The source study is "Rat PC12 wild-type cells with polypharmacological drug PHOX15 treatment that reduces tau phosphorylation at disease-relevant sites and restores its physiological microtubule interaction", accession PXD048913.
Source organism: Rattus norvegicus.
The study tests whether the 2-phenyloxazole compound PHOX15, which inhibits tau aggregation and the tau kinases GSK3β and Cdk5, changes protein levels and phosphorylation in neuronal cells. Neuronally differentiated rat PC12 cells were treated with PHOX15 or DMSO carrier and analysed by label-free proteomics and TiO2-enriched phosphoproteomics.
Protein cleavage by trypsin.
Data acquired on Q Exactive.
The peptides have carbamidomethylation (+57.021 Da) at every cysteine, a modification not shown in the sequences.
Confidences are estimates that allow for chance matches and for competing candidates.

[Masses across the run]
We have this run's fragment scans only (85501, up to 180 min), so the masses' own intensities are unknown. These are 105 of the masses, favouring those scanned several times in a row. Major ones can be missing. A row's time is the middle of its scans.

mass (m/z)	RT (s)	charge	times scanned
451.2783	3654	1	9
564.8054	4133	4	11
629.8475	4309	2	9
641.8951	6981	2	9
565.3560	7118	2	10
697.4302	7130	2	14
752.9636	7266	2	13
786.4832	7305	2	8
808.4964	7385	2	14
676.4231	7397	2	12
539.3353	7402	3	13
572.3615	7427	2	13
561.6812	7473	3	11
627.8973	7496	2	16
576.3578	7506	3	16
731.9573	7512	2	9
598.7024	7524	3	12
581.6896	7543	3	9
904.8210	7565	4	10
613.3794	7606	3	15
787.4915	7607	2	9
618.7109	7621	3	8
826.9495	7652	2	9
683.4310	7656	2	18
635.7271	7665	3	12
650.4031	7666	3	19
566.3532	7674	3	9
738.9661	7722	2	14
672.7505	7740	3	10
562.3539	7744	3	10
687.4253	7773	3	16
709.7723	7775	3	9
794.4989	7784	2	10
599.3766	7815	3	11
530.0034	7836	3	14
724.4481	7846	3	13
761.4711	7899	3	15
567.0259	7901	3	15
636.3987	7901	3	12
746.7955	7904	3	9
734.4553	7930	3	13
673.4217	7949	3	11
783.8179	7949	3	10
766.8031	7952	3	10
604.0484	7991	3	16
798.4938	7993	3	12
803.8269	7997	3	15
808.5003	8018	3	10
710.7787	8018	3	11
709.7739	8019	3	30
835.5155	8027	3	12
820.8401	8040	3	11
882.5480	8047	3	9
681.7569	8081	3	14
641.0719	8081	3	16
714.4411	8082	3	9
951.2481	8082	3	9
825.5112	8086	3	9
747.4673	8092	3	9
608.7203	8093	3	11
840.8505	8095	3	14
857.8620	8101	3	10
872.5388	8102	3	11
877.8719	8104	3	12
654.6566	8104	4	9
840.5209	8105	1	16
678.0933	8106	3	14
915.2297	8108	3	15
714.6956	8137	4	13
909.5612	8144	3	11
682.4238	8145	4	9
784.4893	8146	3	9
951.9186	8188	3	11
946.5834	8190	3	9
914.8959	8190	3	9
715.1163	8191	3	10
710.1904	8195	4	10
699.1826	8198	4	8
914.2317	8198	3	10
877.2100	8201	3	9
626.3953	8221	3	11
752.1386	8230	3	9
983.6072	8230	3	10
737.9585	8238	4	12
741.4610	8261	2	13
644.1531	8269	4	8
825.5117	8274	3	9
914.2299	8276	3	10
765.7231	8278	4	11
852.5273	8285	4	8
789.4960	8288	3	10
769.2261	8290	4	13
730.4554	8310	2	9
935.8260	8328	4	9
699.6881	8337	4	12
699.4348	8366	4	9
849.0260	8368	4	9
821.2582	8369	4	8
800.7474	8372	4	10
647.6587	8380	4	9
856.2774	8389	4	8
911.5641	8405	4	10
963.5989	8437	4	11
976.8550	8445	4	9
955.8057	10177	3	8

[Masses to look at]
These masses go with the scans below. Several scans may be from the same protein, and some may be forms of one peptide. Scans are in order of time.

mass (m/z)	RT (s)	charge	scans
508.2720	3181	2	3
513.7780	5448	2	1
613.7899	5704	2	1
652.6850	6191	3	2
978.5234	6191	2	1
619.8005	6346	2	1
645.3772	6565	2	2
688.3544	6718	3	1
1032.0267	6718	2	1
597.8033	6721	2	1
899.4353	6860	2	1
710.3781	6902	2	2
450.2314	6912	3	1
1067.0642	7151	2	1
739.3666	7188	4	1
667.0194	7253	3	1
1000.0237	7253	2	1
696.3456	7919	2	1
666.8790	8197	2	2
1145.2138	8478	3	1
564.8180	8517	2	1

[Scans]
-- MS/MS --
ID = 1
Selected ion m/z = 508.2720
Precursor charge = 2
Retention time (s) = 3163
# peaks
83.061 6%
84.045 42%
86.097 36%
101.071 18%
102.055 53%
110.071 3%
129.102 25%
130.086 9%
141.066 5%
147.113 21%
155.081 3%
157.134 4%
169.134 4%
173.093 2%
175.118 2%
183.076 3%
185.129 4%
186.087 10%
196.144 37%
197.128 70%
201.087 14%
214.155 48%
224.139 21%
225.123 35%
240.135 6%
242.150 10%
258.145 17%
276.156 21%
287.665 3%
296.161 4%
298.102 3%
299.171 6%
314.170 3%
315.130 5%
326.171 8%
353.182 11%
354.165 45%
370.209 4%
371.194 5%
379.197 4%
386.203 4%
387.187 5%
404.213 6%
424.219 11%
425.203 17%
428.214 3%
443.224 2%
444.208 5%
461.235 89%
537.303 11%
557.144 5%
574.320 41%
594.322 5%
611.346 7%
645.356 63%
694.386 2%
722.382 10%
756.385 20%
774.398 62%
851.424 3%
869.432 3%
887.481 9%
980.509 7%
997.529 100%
First choice: QLEALGQEK
Estimated confidence: 90%
Annotation: y1 at 147.113 | y2 at 276.156 | y3 at 404.213 | y4 at 461.235 | y5 at 574.320 | y5²⁺ at 287.665 | y6 at 645.356 | y7 at 774.398 | y8 at 887.481 | b2 at 242.150 | b3 at 371.194 | b8 at 869.432 | y1-H2O at 129.102 | y1-NH3 at 130.086 | y2-H2O at 258.145 | y3-H2O at 386.203 | y3-NH3 at 387.187 | y4-H2O at 443.224 | y4-NH3 at 444.208 | y7-H2O at 756.385 | b2-H2O at 224.139 | b2-NH3 at 225.123 | b3-H2O at 353.182 | b3-NH3 at 354.165 | b4-H2O at 424.219 | b4-NH3 at 425.203 | b5-H2O at 537.303 | b6-H2O at 594.322 | b7-H2O at 722.382 | b8-H2O at 851.424 | a1 at 101.071 | a2 at 214.155 | internal AL-CO at 157.134 | internal EA-CO at 173.093 | internal EA-H2O at 183.076 | internal AL at 185.129 | internal GQ at 186.087 | internal EA at 201.087 | internal LEA-H2O at 296.161 | internal LGQ at 299.171 | internal LEA at 314.170 | internal GQE at 315.130 | internal ALGQ at 370.209 | internal LGQE at 428.214 | imm. E-H2O at 84.045 | imm. L/I at 86.097 | imm. E at 102.055

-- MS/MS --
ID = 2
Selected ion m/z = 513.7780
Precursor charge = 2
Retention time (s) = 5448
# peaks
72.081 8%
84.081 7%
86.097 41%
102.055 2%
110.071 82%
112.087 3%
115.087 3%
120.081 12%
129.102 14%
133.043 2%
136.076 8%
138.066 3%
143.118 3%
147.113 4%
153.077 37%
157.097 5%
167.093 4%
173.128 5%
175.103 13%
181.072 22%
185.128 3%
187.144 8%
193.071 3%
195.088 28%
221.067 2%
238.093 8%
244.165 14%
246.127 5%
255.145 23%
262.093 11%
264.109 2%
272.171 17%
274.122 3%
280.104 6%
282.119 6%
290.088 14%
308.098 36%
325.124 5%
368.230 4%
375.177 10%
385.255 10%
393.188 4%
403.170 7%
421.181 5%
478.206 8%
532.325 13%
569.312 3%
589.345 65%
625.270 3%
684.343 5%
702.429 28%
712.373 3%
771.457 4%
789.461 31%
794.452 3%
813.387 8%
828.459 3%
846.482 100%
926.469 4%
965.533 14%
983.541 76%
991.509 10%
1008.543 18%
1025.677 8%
First choice: (carb)-HGSLGFLPR
Estimated confidence: 90%
Annotation: y2 at 272.171 | y3 at 385.255 | y4 at 532.325 | y5 at 589.345 | y6 at 702.429 | y7 at 789.461 | y8 at 846.482 | b1 at 181.072 | b2 at 238.093 | b3 at 325.124 | y2-NH3 at 255.145 | y3-NH3 at 368.230 | y7-H2O at 771.457 | a1 at 153.077 | imm. L/I at 86.097 | imm. H at 110.071 | imm. R-NH3 at 112.087 | imm. F at 120.081

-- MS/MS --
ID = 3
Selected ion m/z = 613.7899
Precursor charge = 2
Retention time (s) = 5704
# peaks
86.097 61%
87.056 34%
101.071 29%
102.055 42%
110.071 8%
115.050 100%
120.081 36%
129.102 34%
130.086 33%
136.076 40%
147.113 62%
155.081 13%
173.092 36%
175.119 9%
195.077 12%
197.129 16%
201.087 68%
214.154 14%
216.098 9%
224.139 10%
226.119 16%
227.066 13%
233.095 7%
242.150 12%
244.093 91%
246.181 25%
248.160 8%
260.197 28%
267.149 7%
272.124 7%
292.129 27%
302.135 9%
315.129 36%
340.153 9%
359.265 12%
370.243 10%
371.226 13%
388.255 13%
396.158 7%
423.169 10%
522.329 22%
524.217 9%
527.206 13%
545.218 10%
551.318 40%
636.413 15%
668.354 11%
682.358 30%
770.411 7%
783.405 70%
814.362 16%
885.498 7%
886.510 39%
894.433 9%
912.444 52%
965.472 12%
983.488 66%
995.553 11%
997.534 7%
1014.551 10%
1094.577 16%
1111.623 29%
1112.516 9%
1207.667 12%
First choice: (carb)-AEAETMYQIK
Estimated confidence: 85%
Not ruled out: another sequence or form (15%)
Annotation: y1 at 147.113 | y2 at 260.197 | y3 at 388.255 | y4 at 551.318 | y5 at 682.358 | y6 at 783.405 | y7 at 912.444 | y8 at 983.488 | y9 at 1112.516 | b1 at 115.050 | b2 at 244.093 | b3 at 315.129 | b5 at 545.218 | y1-H2O at 129.102 | y1-NH3 at 130.086 | y3-H2O at 370.243 | y3-NH3 at 371.226 | y7-H2O at 894.433 | y8-H2O at 965.472 | b5-H2O at 527.206 | a1 at 87.056 | a2 at 216.098 | internal EA-CO at 173.092 | internal EA at 201.087 | internal QI-CO at 214.154 | internal TM at 233.095 | internal QI at 242.150 | internal YQ at 292.129 | internal AET at 302.135 | internal TMY at 396.158 | internal MYQ at 423.169 | internal TMYQ at 524.217 | imm. L/I at 86.097 | imm. Q at 101.071 | imm. E at 102.055 | imm. Y at 136.076

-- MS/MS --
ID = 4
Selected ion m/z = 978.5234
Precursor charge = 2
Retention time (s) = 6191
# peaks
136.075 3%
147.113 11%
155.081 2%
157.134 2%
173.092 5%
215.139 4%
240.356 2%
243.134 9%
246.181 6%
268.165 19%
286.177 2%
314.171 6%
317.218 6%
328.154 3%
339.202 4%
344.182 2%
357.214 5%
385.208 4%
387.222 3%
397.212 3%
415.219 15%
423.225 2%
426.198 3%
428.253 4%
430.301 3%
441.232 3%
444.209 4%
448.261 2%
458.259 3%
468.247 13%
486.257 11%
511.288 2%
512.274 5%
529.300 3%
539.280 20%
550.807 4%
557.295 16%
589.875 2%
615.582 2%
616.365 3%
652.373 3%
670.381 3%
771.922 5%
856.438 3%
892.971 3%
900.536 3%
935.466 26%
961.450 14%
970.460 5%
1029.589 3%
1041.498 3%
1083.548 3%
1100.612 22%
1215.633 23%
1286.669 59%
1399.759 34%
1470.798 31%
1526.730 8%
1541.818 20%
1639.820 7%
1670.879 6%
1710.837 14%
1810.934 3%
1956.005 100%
First choice: ATLEAAIADAEQRGELAVK
Estimated confidence: 99%
Annotation: y1 at 147.113 | y2 at 246.181 | y3 at 317.218 | y4 at 430.301 | y6 at 616.365 | y8 at 900.536 | y9 at 1029.589 | y10 at 1100.612 | y10²⁺ at 550.807 | y11 at 1215.633 | y12 at 1286.669 | y13 at 1399.759 | y14 at 1470.798 | y15 at 1541.818 | y16 at 1670.879 | b2 at 173.092 | b3 at 286.177 | b4 at 415.219 | b5 at 486.257 | b6 at 557.295 | b7 at 670.381 | b9 at 856.438 | b15 at 1526.730 | b16 at 1639.820 | b17 at 1710.837 | b2-H2O at 155.081 | b3-H2O at 268.165 | b4-H2O at 397.212 | b5-H2O at 468.247 | b6-H2O at 539.280 | b7-H2O at 652.373 | a4 at 387.222 | a5 at 458.259 | a6 at 529.300 | internal TL at 215.139 | internal LE at 243.134 | internal LEA at 314.171 | internal TLE at 344.182 | internal LEAA at 385.208

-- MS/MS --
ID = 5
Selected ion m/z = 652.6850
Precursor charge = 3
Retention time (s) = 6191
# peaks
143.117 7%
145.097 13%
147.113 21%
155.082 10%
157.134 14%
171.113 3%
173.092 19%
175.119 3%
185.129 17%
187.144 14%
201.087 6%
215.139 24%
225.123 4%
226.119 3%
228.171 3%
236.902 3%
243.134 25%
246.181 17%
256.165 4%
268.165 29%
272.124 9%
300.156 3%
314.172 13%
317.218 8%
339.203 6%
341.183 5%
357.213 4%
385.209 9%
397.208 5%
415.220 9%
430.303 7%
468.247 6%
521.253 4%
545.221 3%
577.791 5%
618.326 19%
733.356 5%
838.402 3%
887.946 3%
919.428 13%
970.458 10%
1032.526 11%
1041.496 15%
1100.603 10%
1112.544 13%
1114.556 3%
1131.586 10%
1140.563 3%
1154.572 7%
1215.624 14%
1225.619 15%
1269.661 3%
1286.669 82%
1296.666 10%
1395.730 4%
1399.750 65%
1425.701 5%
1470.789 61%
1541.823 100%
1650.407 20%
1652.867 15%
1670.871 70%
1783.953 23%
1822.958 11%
The same neutral mass as scan 4, in a different charge state and at about the same time. The peaks in common include that scan's y4, y10, y11, y12, y13, y14, y15 and y16.
First choice: ATLEAAIADAEQRGELAVK
Estimated confidence: 99%
Annotation: y1 at 147.113 | y2 at 246.181 | y3 at 317.218 | y4 at 430.303 | y10 at 1100.603 | y11 at 1215.624 | y12 at 1286.669 | y13 at 1399.750 | y14 at 1470.789 | y15 at 1541.823 | y16 at 1670.871 | y17 at 1783.953 | b2 at 173.092 | b4 at 415.220 | y2-H2O at 228.171 | y16-H2O at 1652.867 | b2-H2O at 155.082 | b3-H2O at 268.165 | b4-H2O at 397.208 | b5-H2O at 468.247 | a2 at 145.097 | internal AV-CO at 143.117 | internal AV at 171.113 | internal TL-CO at 187.144 | internal EA at 201.087 | internal TL at 215.139 | internal LE-H2O at 225.123 | internal LE at 243.134 | internal AAI at 256.165 | internal EAA at 272.124 | internal IAD at 300.156 | internal LEA at 314.172 | internal LEAA at 385.209
Probably co-isolated: IAVGSDADVVIWDPDKMK [z=3] - b2 at 185.129 | y5 at 618.326 | y6 at 733.356 | y7 at 919.428 | y9 at 1131.586

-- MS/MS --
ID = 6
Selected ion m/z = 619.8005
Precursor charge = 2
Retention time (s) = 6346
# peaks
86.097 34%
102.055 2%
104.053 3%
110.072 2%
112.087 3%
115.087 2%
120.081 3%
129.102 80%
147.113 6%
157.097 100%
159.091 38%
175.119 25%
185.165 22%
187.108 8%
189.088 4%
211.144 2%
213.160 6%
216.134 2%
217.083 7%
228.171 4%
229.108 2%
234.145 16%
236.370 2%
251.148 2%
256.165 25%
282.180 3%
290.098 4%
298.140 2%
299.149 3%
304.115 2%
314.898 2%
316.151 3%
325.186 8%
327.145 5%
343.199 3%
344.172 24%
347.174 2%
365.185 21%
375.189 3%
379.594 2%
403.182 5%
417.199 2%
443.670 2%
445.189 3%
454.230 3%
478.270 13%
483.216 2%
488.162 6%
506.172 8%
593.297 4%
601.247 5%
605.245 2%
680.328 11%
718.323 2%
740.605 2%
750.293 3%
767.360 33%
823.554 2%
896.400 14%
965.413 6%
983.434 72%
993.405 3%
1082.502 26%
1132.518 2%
First choice: (carb)-LVSESSDIMSK
Estimated confidence: 85%
Not ruled out: another sequence or form (15%)
Annotation: y1 at 147.113 | y2 at 234.145 | y3 at 365.185 | y4 at 478.270 | y5 at 593.297 | y6 at 680.328 | y7 at 767.360 | y8 at 896.400 | y9 at 983.434 | y10 at 1082.502 | b1 at 157.097 | b2 at 256.165 | b3 at 343.199 | y2-H2O at 216.134 | y3-H2O at 347.174 | y9-H2O²⁺ at 483.216 | b3-H2O at 325.186 | b4-H2O at 454.230 | a1 at 129.102 | a2 at 228.171 | internal VS at 187.108 | internal SE-CO at 189.088 | internal SE at 217.083 | internal SSD at 290.098 | internal VSE-H2O at 298.140 | internal SES at 304.115 | internal VSE at 316.151 | internal VSES at 403.182 | imm. L/I at 86.097 | imm. E at 102.055 | imm. M at 104.053

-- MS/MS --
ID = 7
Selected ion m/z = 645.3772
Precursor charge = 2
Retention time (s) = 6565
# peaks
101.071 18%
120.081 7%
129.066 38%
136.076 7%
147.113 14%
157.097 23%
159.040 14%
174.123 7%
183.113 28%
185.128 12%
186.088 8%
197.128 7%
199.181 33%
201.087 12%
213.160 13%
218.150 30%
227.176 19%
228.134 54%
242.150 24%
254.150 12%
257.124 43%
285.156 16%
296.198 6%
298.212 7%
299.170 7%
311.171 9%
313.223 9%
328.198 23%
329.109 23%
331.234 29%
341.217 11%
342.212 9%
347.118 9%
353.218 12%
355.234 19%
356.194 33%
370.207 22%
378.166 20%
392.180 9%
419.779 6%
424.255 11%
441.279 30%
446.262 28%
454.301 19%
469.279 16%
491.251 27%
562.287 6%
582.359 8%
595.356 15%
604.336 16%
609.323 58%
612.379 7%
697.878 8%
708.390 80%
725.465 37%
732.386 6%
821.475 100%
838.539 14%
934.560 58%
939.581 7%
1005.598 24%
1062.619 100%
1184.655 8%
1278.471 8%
First choice: GAVGALLVYDIAK
Estimated confidence: 99%
Annotation: y1 at 147.113 | y2 at 218.150 | y3 at 331.234 | y4 at 446.262 | y5 at 609.323 | y6 at 708.390 | y7 at 821.475 | y8 at 934.560 | y9 at 1005.598 | y10 at 1062.619 | b2 at 129.066 | b3 at 228.134 | b4 at 285.156 | b5 at 356.194 | b6 at 469.279 | b7 at 582.359 | y3-H2O at 313.223 | a2 at 101.071 | a5 at 328.198 | a6 at 441.279 | internal VG at 157.097 | internal AL at 185.128 | internal LL-CO at 199.181 | internal LV at 213.160 | internal LL at 227.176 | internal GAL at 242.150 | internal ALL at 298.212 | internal AVGA at 299.170 | internal VGAL at 341.217 | internal GALL at 355.234 | internal VYD at 378.166 | internal YDI at 392.180 | internal LVYD at 491.251 | imm. Y at 136.076

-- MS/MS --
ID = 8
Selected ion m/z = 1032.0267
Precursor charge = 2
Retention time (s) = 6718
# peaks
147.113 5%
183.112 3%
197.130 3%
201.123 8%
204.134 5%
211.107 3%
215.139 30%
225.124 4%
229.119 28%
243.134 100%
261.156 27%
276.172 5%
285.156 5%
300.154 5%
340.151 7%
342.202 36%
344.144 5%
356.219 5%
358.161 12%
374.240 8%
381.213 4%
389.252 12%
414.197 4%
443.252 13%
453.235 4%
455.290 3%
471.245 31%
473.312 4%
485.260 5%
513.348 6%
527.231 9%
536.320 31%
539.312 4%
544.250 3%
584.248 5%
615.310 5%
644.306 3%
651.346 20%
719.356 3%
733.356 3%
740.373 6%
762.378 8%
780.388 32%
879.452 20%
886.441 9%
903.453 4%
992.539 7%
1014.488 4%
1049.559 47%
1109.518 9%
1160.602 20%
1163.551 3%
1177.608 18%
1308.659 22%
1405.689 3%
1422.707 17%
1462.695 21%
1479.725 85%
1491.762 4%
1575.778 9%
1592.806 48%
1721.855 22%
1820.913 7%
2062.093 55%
First choice: LEVELGNMQGLVEDFKNK
Estimated confidence: 99%
Annotation: y1 at 147.113 | y2 at 261.156 | y3 at 389.252 | y4 at 536.320 | y5 at 651.346 | y6 at 780.388 | y7 at 879.452 | y8 at 992.539 | y9 at 1049.559 | y10 at 1177.608 | y11 at 1308.659 | y12 at 1422.707 | y13 at 1479.725 | y13²⁺ at 740.373 | y14 at 1592.806 | y15 at 1721.855 | y16 at 1820.913 | b2 at 243.134 | b3 at 342.202 | b4 at 471.245 | b8 at 886.441 | b9 at 1014.488 | y6-H2O at 762.378 | y10-NH3 at 1160.602 | y12-NH3 at 1405.689 | y13-NH3 at 1462.695 | y14-NH3 at 1575.778 | b2-H2O at 225.124 | b4-H2O at 453.235 | a2 at 215.139 | a4 at 443.252 | internal EV-CO at 201.123 | internal EV-H2O at 211.107 | internal EV at 229.119 | internal FK at 276.172 | internal LGN at 285.156 | internal ELG at 300.154 | internal EVE-H2O at 340.151 | internal VED at 344.144 | internal EVE at 358.161 | internal ELGN at 414.197

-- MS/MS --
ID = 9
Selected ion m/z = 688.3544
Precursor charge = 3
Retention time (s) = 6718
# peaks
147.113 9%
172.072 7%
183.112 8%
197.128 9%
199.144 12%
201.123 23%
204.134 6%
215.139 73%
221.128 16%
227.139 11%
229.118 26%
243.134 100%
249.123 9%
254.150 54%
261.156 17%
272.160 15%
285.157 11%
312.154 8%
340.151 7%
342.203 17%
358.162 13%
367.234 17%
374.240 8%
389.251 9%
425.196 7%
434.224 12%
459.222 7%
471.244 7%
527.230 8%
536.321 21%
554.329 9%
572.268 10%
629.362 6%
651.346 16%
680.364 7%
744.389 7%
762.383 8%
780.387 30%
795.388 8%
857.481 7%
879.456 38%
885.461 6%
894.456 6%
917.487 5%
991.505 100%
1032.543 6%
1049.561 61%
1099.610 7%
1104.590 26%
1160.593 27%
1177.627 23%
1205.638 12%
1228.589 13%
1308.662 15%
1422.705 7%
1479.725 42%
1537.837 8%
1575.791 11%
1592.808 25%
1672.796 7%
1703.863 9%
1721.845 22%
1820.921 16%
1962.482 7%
The same neutral mass as scan 8, at another charge and at about the same time. The peaks in common include scan 8's y9, y10, y11, y12, y13, y14, y15 and y16.
First choice: LEVELGNMQGLVEDFKNK
Estimated confidence: 99%
Annotation: y1 at 147.113 | y2 at 261.156 | y3 at 389.251 | y4 at 536.321 | y5 at 651.346 | y6 at 780.387 | y7 at 879.456 | y9 at 1049.561 | y10 at 1177.627 | y11 at 1308.662 | y12 at 1422.705 | y13 at 1479.725 | y14 at 1592.808 | y15 at 1721.845 | y16 at 1820.921 | b2 at 243.134 | b3 at 342.203 | b4 at 471.244 | y6-H2O at 762.383 | y9-NH3 at 1032.543 | y10-NH3 at 1160.593 | y14-NH3 at 1575.791 | a2 at 215.139 | internal GN at 172.072 | internal EV-CO at 201.123 | internal EV at 229.118 | internal LGN at 285.157 | internal EVE-H2O at 340.151 | internal EVE at 358.162

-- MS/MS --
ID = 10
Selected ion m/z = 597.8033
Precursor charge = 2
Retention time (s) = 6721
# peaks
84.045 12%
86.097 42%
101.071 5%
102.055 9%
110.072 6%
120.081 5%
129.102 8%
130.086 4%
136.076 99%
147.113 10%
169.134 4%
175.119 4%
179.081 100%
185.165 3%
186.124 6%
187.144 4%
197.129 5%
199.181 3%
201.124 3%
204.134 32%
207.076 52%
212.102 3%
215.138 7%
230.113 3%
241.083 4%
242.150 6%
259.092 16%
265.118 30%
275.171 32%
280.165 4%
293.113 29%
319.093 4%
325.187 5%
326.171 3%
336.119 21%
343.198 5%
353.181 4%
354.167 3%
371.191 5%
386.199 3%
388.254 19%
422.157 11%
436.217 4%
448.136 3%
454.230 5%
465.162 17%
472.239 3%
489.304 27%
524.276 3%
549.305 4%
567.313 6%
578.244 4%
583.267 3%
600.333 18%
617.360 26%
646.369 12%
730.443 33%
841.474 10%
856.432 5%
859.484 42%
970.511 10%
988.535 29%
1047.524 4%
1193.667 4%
First choice: (carb)-YEELQTLAGK
Estimated confidence: 70%
Not ruled out: another sequence or form (30%)
Annotation: y1 at 147.113 | y2 at 204.134 | y3 at 275.171 | y4 at 388.254 | y5 at 489.304 | y6 at 617.360 | y7 at 730.443 | y8 at 859.484 | y9 at 988.535 | b1 at 207.076 | b2 at 336.119 | b3 at 465.162 | b4 at 578.244 | y1-H2O at 129.102 | y1-NH3 at 130.086 | y2-H2O at 186.124 | y6-NH3 at 600.333 | y8-H2O at 841.474 | y9-H2O at 970.511 | a1 at 179.081 | internal TL-CO at 187.144 | internal TL-H2O at 197.129 | internal QT-H2O at 212.102 | internal TL at 215.138 | internal QT at 230.113 | internal EE-H2O at 241.083 | internal LQ at 242.150 | internal EE at 259.092 | internal LQT-H2O at 325.187 | internal LQT at 343.198 | internal ELQ-H2O at 353.181 | internal ELQ at 371.191 | internal ELQT at 472.239 | imm. E-H2O at 84.045 | imm. L/I at 86.097 | imm. Q at 101.071 | imm. E at 102.055 | imm. Y at 136.076

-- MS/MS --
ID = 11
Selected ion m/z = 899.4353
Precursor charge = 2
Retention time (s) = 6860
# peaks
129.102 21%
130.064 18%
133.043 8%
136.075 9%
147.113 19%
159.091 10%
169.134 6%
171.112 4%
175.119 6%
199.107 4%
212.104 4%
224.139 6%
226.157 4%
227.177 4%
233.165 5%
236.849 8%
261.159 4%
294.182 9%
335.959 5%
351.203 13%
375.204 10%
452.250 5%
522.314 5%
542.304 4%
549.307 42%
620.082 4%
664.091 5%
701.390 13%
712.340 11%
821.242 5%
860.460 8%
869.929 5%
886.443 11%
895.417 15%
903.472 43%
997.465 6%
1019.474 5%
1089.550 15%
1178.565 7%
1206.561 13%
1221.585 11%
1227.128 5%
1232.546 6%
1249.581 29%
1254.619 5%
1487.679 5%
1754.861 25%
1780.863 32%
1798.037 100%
First choice: (carb)-RTIQFVDWCPTGFK
Estimated confidence: 70%
Not ruled out: another sequence or form (30%)
Annotation: y1 at 147.113 | y2 at 294.182 | y3 at 351.203 | y4 at 452.250 | y5 at 549.307 | y7 at 895.417 | b4 at 542.304 | b7 at 903.472 | b8 at 1089.550 | b9 at 1249.581 | y1-H2O at 129.102 | b7-NH3 at 886.443 | b9-NH3 at 1232.546 | b12-NH3 at 1487.679 | a9 at 1221.585 | internal QFV at 375.204 | imm. C(cam) at 133.043 | imm. W at 159.091

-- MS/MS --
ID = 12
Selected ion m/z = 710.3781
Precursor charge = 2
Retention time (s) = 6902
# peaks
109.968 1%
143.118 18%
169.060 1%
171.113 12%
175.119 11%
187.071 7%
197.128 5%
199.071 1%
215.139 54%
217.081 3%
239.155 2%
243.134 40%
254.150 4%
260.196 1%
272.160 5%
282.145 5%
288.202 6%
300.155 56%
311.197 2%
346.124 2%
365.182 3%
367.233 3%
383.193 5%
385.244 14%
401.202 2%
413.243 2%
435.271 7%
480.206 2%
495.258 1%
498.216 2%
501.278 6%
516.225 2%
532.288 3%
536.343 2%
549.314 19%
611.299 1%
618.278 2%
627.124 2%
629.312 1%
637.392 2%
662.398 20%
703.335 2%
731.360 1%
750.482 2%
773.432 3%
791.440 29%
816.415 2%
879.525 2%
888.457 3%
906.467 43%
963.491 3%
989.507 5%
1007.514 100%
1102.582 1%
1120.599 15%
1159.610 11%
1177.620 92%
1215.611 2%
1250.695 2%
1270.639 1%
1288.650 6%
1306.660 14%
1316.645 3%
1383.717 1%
First choice: LEGLTDEINFLR
Estimated confidence: 99%
Annotation: y1 at 175.119 | y2 at 288.202 | y3 at 435.271 | y4 at 549.314 | y5 at 662.398 | y6 at 791.440 | y7 at 906.467 | y8 at 1007.514 | y9 at 1120.599 | y10 at 1177.620 | y11 at 1306.660 | b2 at 243.134 | b3 at 300.155 | b4 at 413.243 | b6 at 629.312 | y4-NH3 at 532.288 | y6-H2O at 773.432 | y7-H2O at 888.457 | y8-H2O at 989.507 | y8-H2O²⁺ at 495.258 | y9-H2O at 1102.582 | y10-H2O at 1159.610 | y11-H2O at 1288.650 | b3-H2O at 282.145 | b6-H2O at 611.299 | a2 at 215.139 | a3 at 272.160 | a4 at 385.244 | internal GL-CO at 143.118 | internal EG-H2O at 169.060 | internal GL at 171.113 | internal EG at 187.071 | internal TD-H2O at 199.071 | internal TD at 217.081 | internal TDE at 346.124 | internal EGLT at 401.202

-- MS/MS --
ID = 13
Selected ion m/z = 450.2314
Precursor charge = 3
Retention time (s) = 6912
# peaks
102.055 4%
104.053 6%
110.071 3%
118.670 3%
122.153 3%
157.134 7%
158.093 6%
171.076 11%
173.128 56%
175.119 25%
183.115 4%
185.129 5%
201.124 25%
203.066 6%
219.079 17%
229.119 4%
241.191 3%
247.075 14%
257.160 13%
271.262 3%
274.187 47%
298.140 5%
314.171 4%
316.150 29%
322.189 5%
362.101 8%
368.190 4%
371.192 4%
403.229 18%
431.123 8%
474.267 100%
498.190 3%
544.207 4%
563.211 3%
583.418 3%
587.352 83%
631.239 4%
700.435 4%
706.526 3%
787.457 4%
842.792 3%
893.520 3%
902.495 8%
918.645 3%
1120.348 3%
First choice: SLDMDSIIAEVR
Estimated confidence: 99%
Annotation: y1 at 175.119 | y2 at 274.187 | y3 at 403.229 | y4 at 474.267 | y5 at 587.352 | y6 at 700.435 | y8 at 902.495 | b2 at 201.124 | b3 at 316.150 | y1-NH3 at 158.093 | y2-NH3 at 257.160 | b2-H2O at 183.115 | b3-H2O at 298.140 | b5-H2O at 544.207 | b6-H2O at 631.239 | a2 at 173.128 | internal IA-CO at 157.134 | internal IA at 185.129 | internal DS at 203.066 | internal DM-CO at 219.079 | internal LD at 229.119 | internal DM at 247.075 | internal IAE at 314.171 | internal DMD at 362.101 | imm. E at 102.055 | imm. M at 104.053

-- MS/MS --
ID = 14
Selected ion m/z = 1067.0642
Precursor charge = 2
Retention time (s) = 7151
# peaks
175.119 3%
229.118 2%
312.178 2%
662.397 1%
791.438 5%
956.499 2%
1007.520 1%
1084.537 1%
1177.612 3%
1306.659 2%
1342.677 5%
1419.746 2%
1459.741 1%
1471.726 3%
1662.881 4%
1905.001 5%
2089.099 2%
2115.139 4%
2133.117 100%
Compared with scan 12, the neutral mass is about 713.37 Da heavier. The peaks in common include that scan's y1, y5, y6, y8, y10 and y11. Shifted by that mass: that scan's b2 to 956.499 (b8 here), b6 to 1342.677 (b12 here).
First choice: VELESRLEGLTDEINFLR
Estimated confidence: 99%
Annotation: y1 at 175.119 | y5 at 662.397 | y6 at 791.438 | y8 at 1007.520 | y10 at 1177.612 | y11 at 1306.659 | y12 at 1419.746 | y14 at 1662.881 | y16 at 1905.001 | b2 at 229.118 | b8 at 956.499 | b12 at 1342.677 | b13 at 1471.726 | prec at 2133.117

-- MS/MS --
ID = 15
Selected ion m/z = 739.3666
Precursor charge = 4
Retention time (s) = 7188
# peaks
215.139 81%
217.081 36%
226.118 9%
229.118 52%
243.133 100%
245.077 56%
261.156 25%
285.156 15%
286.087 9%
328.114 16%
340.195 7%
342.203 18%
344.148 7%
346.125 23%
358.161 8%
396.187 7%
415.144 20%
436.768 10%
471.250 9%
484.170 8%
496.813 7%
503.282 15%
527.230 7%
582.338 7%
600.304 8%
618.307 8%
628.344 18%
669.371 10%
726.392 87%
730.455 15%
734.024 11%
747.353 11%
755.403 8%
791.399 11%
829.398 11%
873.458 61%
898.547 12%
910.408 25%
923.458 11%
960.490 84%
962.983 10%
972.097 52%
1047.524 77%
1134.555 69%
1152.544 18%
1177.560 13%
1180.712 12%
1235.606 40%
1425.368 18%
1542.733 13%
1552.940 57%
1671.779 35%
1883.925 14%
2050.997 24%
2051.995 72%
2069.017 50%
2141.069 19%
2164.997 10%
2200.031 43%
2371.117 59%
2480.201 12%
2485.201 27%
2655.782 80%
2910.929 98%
Relative to scan 9, this peptide measures about 891.40 Da heavier. Recurring here: scan 9's b2, b3, b4 and y2. Moved by the same mass: that scan's y5 to 1542.733 (y12 here), y6 to 1671.779 (y13 here), y10 to 2069.017 (y17 here), y11 to 2200.031 (y18 here), y13 to 2371.117 (y20 here).
First choice: LEVELGNMQGLVEDFKNKYEDEINK
Estimated confidence: 99%
Annotation: y2 at 261.156 | y4 at 503.282 | y5 at 618.307 | y6 at 747.353 | y7 at 910.408 | y9 at 1152.544 | y12 at 1542.733 | y13 at 1671.779 | y15 at 1883.925 | y17 at 2069.017 | y18 at 2200.031 | y18³⁺ at 734.024 | y20 at 2371.117 | b2 at 243.133 | b3 at 342.203 | b4 at 471.250 | b7 at 755.403 | y5-H2O at 600.304 | y9-H2O at 1134.555 | y17-H2O at 2050.997 | y17-NH3 at 2051.995 | y20-NH3²⁺ at 1177.560 | a2 at 215.139 | internal LGN at 285.156 | internal EVE at 358.161
Probably co-isolated: DETSSSFGSFFLR [z=2] - b2 at 245.077 | b3 at 346.125 | y4 at 582.338 | y5 at 669.371 | y6 at 726.392 | y7 at 873.458 | y8 at 960.490 | y9 at 1047.524 | y11 at 1235.606

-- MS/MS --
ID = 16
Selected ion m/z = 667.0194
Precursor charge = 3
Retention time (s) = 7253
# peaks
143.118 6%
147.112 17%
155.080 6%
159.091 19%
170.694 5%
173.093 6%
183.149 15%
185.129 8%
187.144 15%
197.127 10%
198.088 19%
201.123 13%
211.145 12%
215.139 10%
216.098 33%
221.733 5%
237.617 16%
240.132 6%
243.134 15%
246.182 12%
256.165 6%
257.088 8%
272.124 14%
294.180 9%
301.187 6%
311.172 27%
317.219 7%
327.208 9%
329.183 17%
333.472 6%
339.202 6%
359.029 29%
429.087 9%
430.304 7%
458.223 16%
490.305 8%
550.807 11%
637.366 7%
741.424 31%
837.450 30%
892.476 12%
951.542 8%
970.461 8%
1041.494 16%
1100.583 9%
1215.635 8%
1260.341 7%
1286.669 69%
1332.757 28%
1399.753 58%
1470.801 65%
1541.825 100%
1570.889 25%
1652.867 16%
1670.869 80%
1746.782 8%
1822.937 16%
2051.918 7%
Relative to scan 5, this peptide measures about 43.00 Da heavier. Shared peaks include scan 5's y3, y4, y11, y12, y13, y14, y15 and y16. Moved by the same mass: scan 5's b2 to 216.098, b4 to 458.223.
First choice: (carb)-ATLEAAIADAEQRGELAVK
Estimated confidence: 85%
Not ruled out: another sequence or form (15%)
Annotation: y1 at 147.112 | y2 at 246.182 | y3 at 317.219 | y4 at 430.304 | y10²⁺ at 550.807 | y11 at 1215.635 | y12 at 1286.669 | y13 at 1399.753 | y14 at 1470.801 | y15 at 1541.825 | y16 at 1670.869 | y17²⁺ at 892.476 | b2 at 216.098 | b3 at 329.183 | b4 at 458.223 | y16-H2O at 1652.867 | b2-H2O at 198.088 | b3-H2O at 311.172 | a3 at 301.187 | internal AI at 185.129 | internal TL-CO at 187.144 | internal TL-H2O at 197.127 | internal TL at 215.139 | internal LE at 243.134 | internal AAI at 256.165 | internal EAA at 272.124

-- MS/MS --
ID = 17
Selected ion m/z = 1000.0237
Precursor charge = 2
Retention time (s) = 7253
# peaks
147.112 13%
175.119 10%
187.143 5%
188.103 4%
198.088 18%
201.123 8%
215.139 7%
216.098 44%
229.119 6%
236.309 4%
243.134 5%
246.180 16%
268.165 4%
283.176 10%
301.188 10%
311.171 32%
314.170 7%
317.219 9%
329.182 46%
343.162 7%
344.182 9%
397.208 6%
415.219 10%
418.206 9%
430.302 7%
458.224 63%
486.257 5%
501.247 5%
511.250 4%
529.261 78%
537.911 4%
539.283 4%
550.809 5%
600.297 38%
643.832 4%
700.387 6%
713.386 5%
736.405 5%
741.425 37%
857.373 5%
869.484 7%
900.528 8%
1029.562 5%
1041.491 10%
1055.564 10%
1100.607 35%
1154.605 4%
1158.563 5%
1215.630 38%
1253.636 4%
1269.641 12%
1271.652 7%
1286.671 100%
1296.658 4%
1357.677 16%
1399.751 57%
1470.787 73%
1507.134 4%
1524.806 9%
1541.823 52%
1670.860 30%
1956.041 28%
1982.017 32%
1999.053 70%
The same neutral mass as scan 16, at another charge and at about the same time. Shared peaks include scan 16's y4, y10²⁺, y11, y12, y13, y14, y15 and y16.
First choice: (carb)-ATLEAAIADAEQRGELAVK
Estimated confidence: 90%
Annotation: y1 at 147.112 | y2 at 246.180 | y3 at 317.219 | y4 at 430.302 | y8 at 900.528 | y9 at 1029.562 | y10 at 1100.607 | y10²⁺ at 550.809 | y11 at 1215.630 | y12 at 1286.671 | y12²⁺ at 643.832 | y13 at 1399.751 | y13²⁺ at 700.387 | y14 at 1470.787 | y15 at 1541.823 | y16 at 1670.860 | b2 at 216.098 | b3 at 329.182 | b4 at 458.224 | b5 at 529.261 | b6 at 600.297 | b7 at 713.386 | y12-NH3 at 1269.641 | y15-NH3 at 1524.806 | b2-H2O at 198.088 | b3-H2O at 311.171 | b5-H2O at 511.250 | a2 at 188.103 | a3 at 301.188 | prec at 1999.053 | internal TL-CO at 187.143 | internal TL at 215.139 | internal LE at 243.134 | internal LEA at 314.170 | internal TLE at 344.182 | internal TLEA at 415.219

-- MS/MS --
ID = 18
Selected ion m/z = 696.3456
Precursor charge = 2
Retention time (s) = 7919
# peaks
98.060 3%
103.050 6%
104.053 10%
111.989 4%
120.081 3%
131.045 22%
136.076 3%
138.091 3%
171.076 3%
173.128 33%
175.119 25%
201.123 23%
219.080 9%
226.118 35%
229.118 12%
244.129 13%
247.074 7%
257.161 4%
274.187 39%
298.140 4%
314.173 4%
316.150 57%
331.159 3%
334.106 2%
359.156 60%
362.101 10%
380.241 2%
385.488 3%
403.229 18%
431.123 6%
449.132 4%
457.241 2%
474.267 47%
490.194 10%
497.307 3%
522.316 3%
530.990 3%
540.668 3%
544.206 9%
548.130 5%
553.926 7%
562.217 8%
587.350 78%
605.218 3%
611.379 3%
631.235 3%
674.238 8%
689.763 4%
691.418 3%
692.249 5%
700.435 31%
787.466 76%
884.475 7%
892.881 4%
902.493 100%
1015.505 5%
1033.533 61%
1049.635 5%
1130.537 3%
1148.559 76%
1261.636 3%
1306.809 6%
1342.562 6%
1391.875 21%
Against scan 13, this peptide measures about 43.00 Da heavier. Shared peaks include that scan's y1, y2, y3, y4, y5, y6 and y8. Shifted by that mass: scan 13's b2 to 244.129, b3 to 359.156.
First choice: (carb)-SLDMDSIIAEVR
Estimated confidence: 90%
Annotation: y1 at 175.119 | y2 at 274.187 | y3 at 403.229 | y4 at 474.267 | y5 at 587.350 | y6 at 700.435 | y7 at 787.466 | y8 at 902.493 | y9 at 1033.533 | y10 at 1148.559 | y11 at 1261.636 | b1 at 131.045 | b2 at 244.129 | b3 at 359.156 | b4 at 490.194 | b5 at 605.218 | b6 at 692.249 | y2-NH3 at 257.161 | y4-NH3 at 457.241 | y8-H2O at 884.475 | b2-H2O at 226.118 | b6-H2O at 674.238 | a1 at 103.050 | a3 at 331.159 | internal SI-CO at 173.128 | internal SI at 201.123 | internal DM-CO at 219.080 | internal LD at 229.118 | internal DM at 247.074 | internal DSI-H2O at 298.140 | internal IAE at 314.173 | internal DSI at 316.150 | internal MDS at 334.106 | internal DMD at 362.101 | internal DMDS at 449.132 | imm. M at 104.053

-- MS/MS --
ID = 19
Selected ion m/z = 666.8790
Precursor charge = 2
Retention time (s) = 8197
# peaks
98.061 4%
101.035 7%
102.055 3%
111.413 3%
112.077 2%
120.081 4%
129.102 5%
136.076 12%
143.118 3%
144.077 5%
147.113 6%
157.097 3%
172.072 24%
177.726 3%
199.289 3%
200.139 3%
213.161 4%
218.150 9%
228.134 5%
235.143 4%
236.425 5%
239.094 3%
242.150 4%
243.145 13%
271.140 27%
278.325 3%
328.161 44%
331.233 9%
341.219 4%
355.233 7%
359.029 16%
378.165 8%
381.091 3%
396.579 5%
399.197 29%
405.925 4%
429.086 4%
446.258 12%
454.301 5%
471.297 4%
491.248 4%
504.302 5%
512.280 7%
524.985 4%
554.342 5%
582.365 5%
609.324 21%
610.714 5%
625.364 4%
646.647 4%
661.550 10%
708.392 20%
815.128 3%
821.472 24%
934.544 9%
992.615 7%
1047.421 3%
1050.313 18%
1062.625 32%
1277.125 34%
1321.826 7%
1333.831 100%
Against scan 7, this peptide measures about 43.00 Da heavier. Recurring here: scan 7's y2, y3, y4, y5, y6, y7, y8 and y10. Moved by the same mass: scan 7's b2 to 172.072, b3 to 271.140, b4 to 328.161, b5 to 399.197, b6 to 512.280.
First choice: (carb)-GAVGALLVYDIAK
Estimated confidence: 90%
Annotation: y1 at 147.113 | y2 at 218.150 | y3 at 331.233 | y4 at 446.258 | y5 at 609.324 | y6 at 708.392 | y7 at 821.472 | y8 at 934.544 | y10 at 1062.625 | b1 at 101.035 | b2 at 172.072 | b3 at 271.140 | b4 at 328.161 | b5 at 399.197 | b6 at 512.280 | b7 at 625.364 | y1-H2O at 129.102 | y2-H2O at 200.139 | a2 at 144.077 | a3 at 243.145 | internal VG at 157.097 | internal LV at 213.161 | internal AVG at 228.134 | internal GAL at 242.150 | internal VGAL at 341.219 | internal GALL at 355.233 | internal VYD at 378.165 | internal LVYD at 491.248 | imm. Y at 136.076

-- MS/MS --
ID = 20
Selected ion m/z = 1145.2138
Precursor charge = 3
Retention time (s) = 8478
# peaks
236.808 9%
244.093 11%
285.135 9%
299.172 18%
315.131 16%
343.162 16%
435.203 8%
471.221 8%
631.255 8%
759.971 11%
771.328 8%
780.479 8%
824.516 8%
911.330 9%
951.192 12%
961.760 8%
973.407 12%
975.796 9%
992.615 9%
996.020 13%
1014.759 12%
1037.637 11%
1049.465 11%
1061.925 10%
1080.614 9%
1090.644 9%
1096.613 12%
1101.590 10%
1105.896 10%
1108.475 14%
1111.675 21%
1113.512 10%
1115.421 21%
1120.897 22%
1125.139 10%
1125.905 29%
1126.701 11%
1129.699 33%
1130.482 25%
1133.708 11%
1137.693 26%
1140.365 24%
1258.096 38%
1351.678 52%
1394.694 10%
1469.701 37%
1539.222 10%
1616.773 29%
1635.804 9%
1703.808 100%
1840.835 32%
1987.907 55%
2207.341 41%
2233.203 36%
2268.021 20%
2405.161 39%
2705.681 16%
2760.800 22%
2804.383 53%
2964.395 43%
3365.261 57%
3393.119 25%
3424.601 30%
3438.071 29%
First choice: (carb)-LADQCTGLQGFLVFHSFGGGTGSGFTSLLMER
Estimated confidence: 35%
Not ruled out: another sequence or form (65%)
Annotation: y3 at 435.203 | y15 at 1469.701 | y16 at 1616.773 | y17 at 1703.808 | y26²⁺ at 1351.678 | b3 at 343.162 | b4 at 471.221 | b5 at 631.255 | y24-NH3²⁺ at 1258.096 | internal GLQ at 299.172 | internal ADQ at 315.131

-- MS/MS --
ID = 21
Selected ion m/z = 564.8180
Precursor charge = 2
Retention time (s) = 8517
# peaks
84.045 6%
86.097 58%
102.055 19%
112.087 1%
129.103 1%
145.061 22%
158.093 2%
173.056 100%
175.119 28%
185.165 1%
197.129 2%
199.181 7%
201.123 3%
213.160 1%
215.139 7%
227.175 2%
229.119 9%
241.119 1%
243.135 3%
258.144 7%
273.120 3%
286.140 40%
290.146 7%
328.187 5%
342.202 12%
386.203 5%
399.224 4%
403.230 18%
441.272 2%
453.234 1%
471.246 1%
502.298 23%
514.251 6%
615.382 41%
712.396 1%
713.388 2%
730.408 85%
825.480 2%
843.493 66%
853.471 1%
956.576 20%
First choice: (carb)-EIIDLVLDR
Estimated confidence: 90%
Annotation: y1 at 175.119 | y2 at 290.146 | y3 at 403.230 | y4 at 502.298 | y5 at 615.382 | y6 at 730.408 | y7 at 843.493 | y8 at 956.576 | b1 at 173.056 | b2 at 286.140 | b3 at 399.224 | b4 at 514.251 | y1-NH3 at 158.093 | y2-NH3 at 273.120 | y3-NH3 at 386.203 | y6-H2O at 712.396 | y6-NH3 at 713.388 | y7-H2O at 825.480 | a1 at 145.061 | a2 at 258.144 | internal LV-CO at 185.165 | internal II-CO at 199.181 | internal ID-CO at 201.123 | internal LV at 213.160 | internal II at 227.175 | internal ID at 229.119 | internal DLV at 328.187 | internal IID at 342.202 | internal IDLV at 441.272 | imm. E-H2O at 84.045 | imm. L/I at 86.097 | imm. E at 102.055 | imm. R-NH3 at 112.087

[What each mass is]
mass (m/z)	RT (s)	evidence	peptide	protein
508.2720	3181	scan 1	QLEALGQEK	Krt8 (or a close relative)
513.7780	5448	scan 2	(carb)-HGSLGFLPR	Rpl3
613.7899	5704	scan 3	(carb)-AEAETMYQIK	Krt8 (or a close relative)
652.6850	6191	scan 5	ATLEAAIADAEQRGELAVK	Krt8 (or a close relative)
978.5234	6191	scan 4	ATLEAAIADAEQRGELAVK	Krt8 (or a close relative)
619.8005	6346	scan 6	(carb)-LVSESSDIMSK	Krt8 (or a close relative)
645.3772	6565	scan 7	GAVGALLVYDIAK	Rab11b (or a close relative)
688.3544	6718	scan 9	LEVELGNMQGLVEDFKNK	Krt8 (or a close relative)
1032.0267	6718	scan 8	LEVELGNMQGLVEDFKNK	Krt8 (or a close relative)
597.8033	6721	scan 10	(carb)-YEELQTLAGK (uncertain)	Krt8 (or a close relative), if the peptide is right
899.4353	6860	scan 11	(carb)-RTIQFVDWCPTGFK (uncertain)	Tuba1a (or a close relative), if the peptide is right
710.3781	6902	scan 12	LEGLTDEINFLR	Krt8 (or a close relative)
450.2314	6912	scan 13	SLDMDSIIAEVR	Krt8 (or a close relative)
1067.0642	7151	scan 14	VELESRLEGLTDEINFLR	Krt8 (or a close relative)
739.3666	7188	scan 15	LEVELGNMQGLVEDFKNKYEDEINK	Krt8 (or a close relative)
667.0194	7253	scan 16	(carb)-ATLEAAIADAEQRGELAVK	Krt8 (or a close relative)
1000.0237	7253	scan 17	(carb)-ATLEAAIADAEQRGELAVK	Krt8 (or a close relative)
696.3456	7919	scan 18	(carb)-SLDMDSIIAEVR	Krt8 (or a close relative)
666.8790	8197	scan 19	(carb)-GAVGALLVYDIAK	Rab11b (or a close relative)
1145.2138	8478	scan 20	(carb)-LADQCTGLQGFLVFHSFGGGTGSGFTSLLMER (only a guess)	Tuba1a (or a close relative), if the peptide is right
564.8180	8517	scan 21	(carb)-EIIDLVLDR	Tuba1a (or a close relative)

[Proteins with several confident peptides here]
- Scans 1, 3, 4, 5, 6, 8, 9, 12, 13, 14, 15, 16, 17 and 18: 9 peptides of Keratin, type II cytoskeletal 8 (Krt8, Q10758). These scans cover residues 150-158, 161-185, 208-225, 253-264, 276-285, 329-347 and 473-483 of its 483 residues. Scan 10 may belong here too.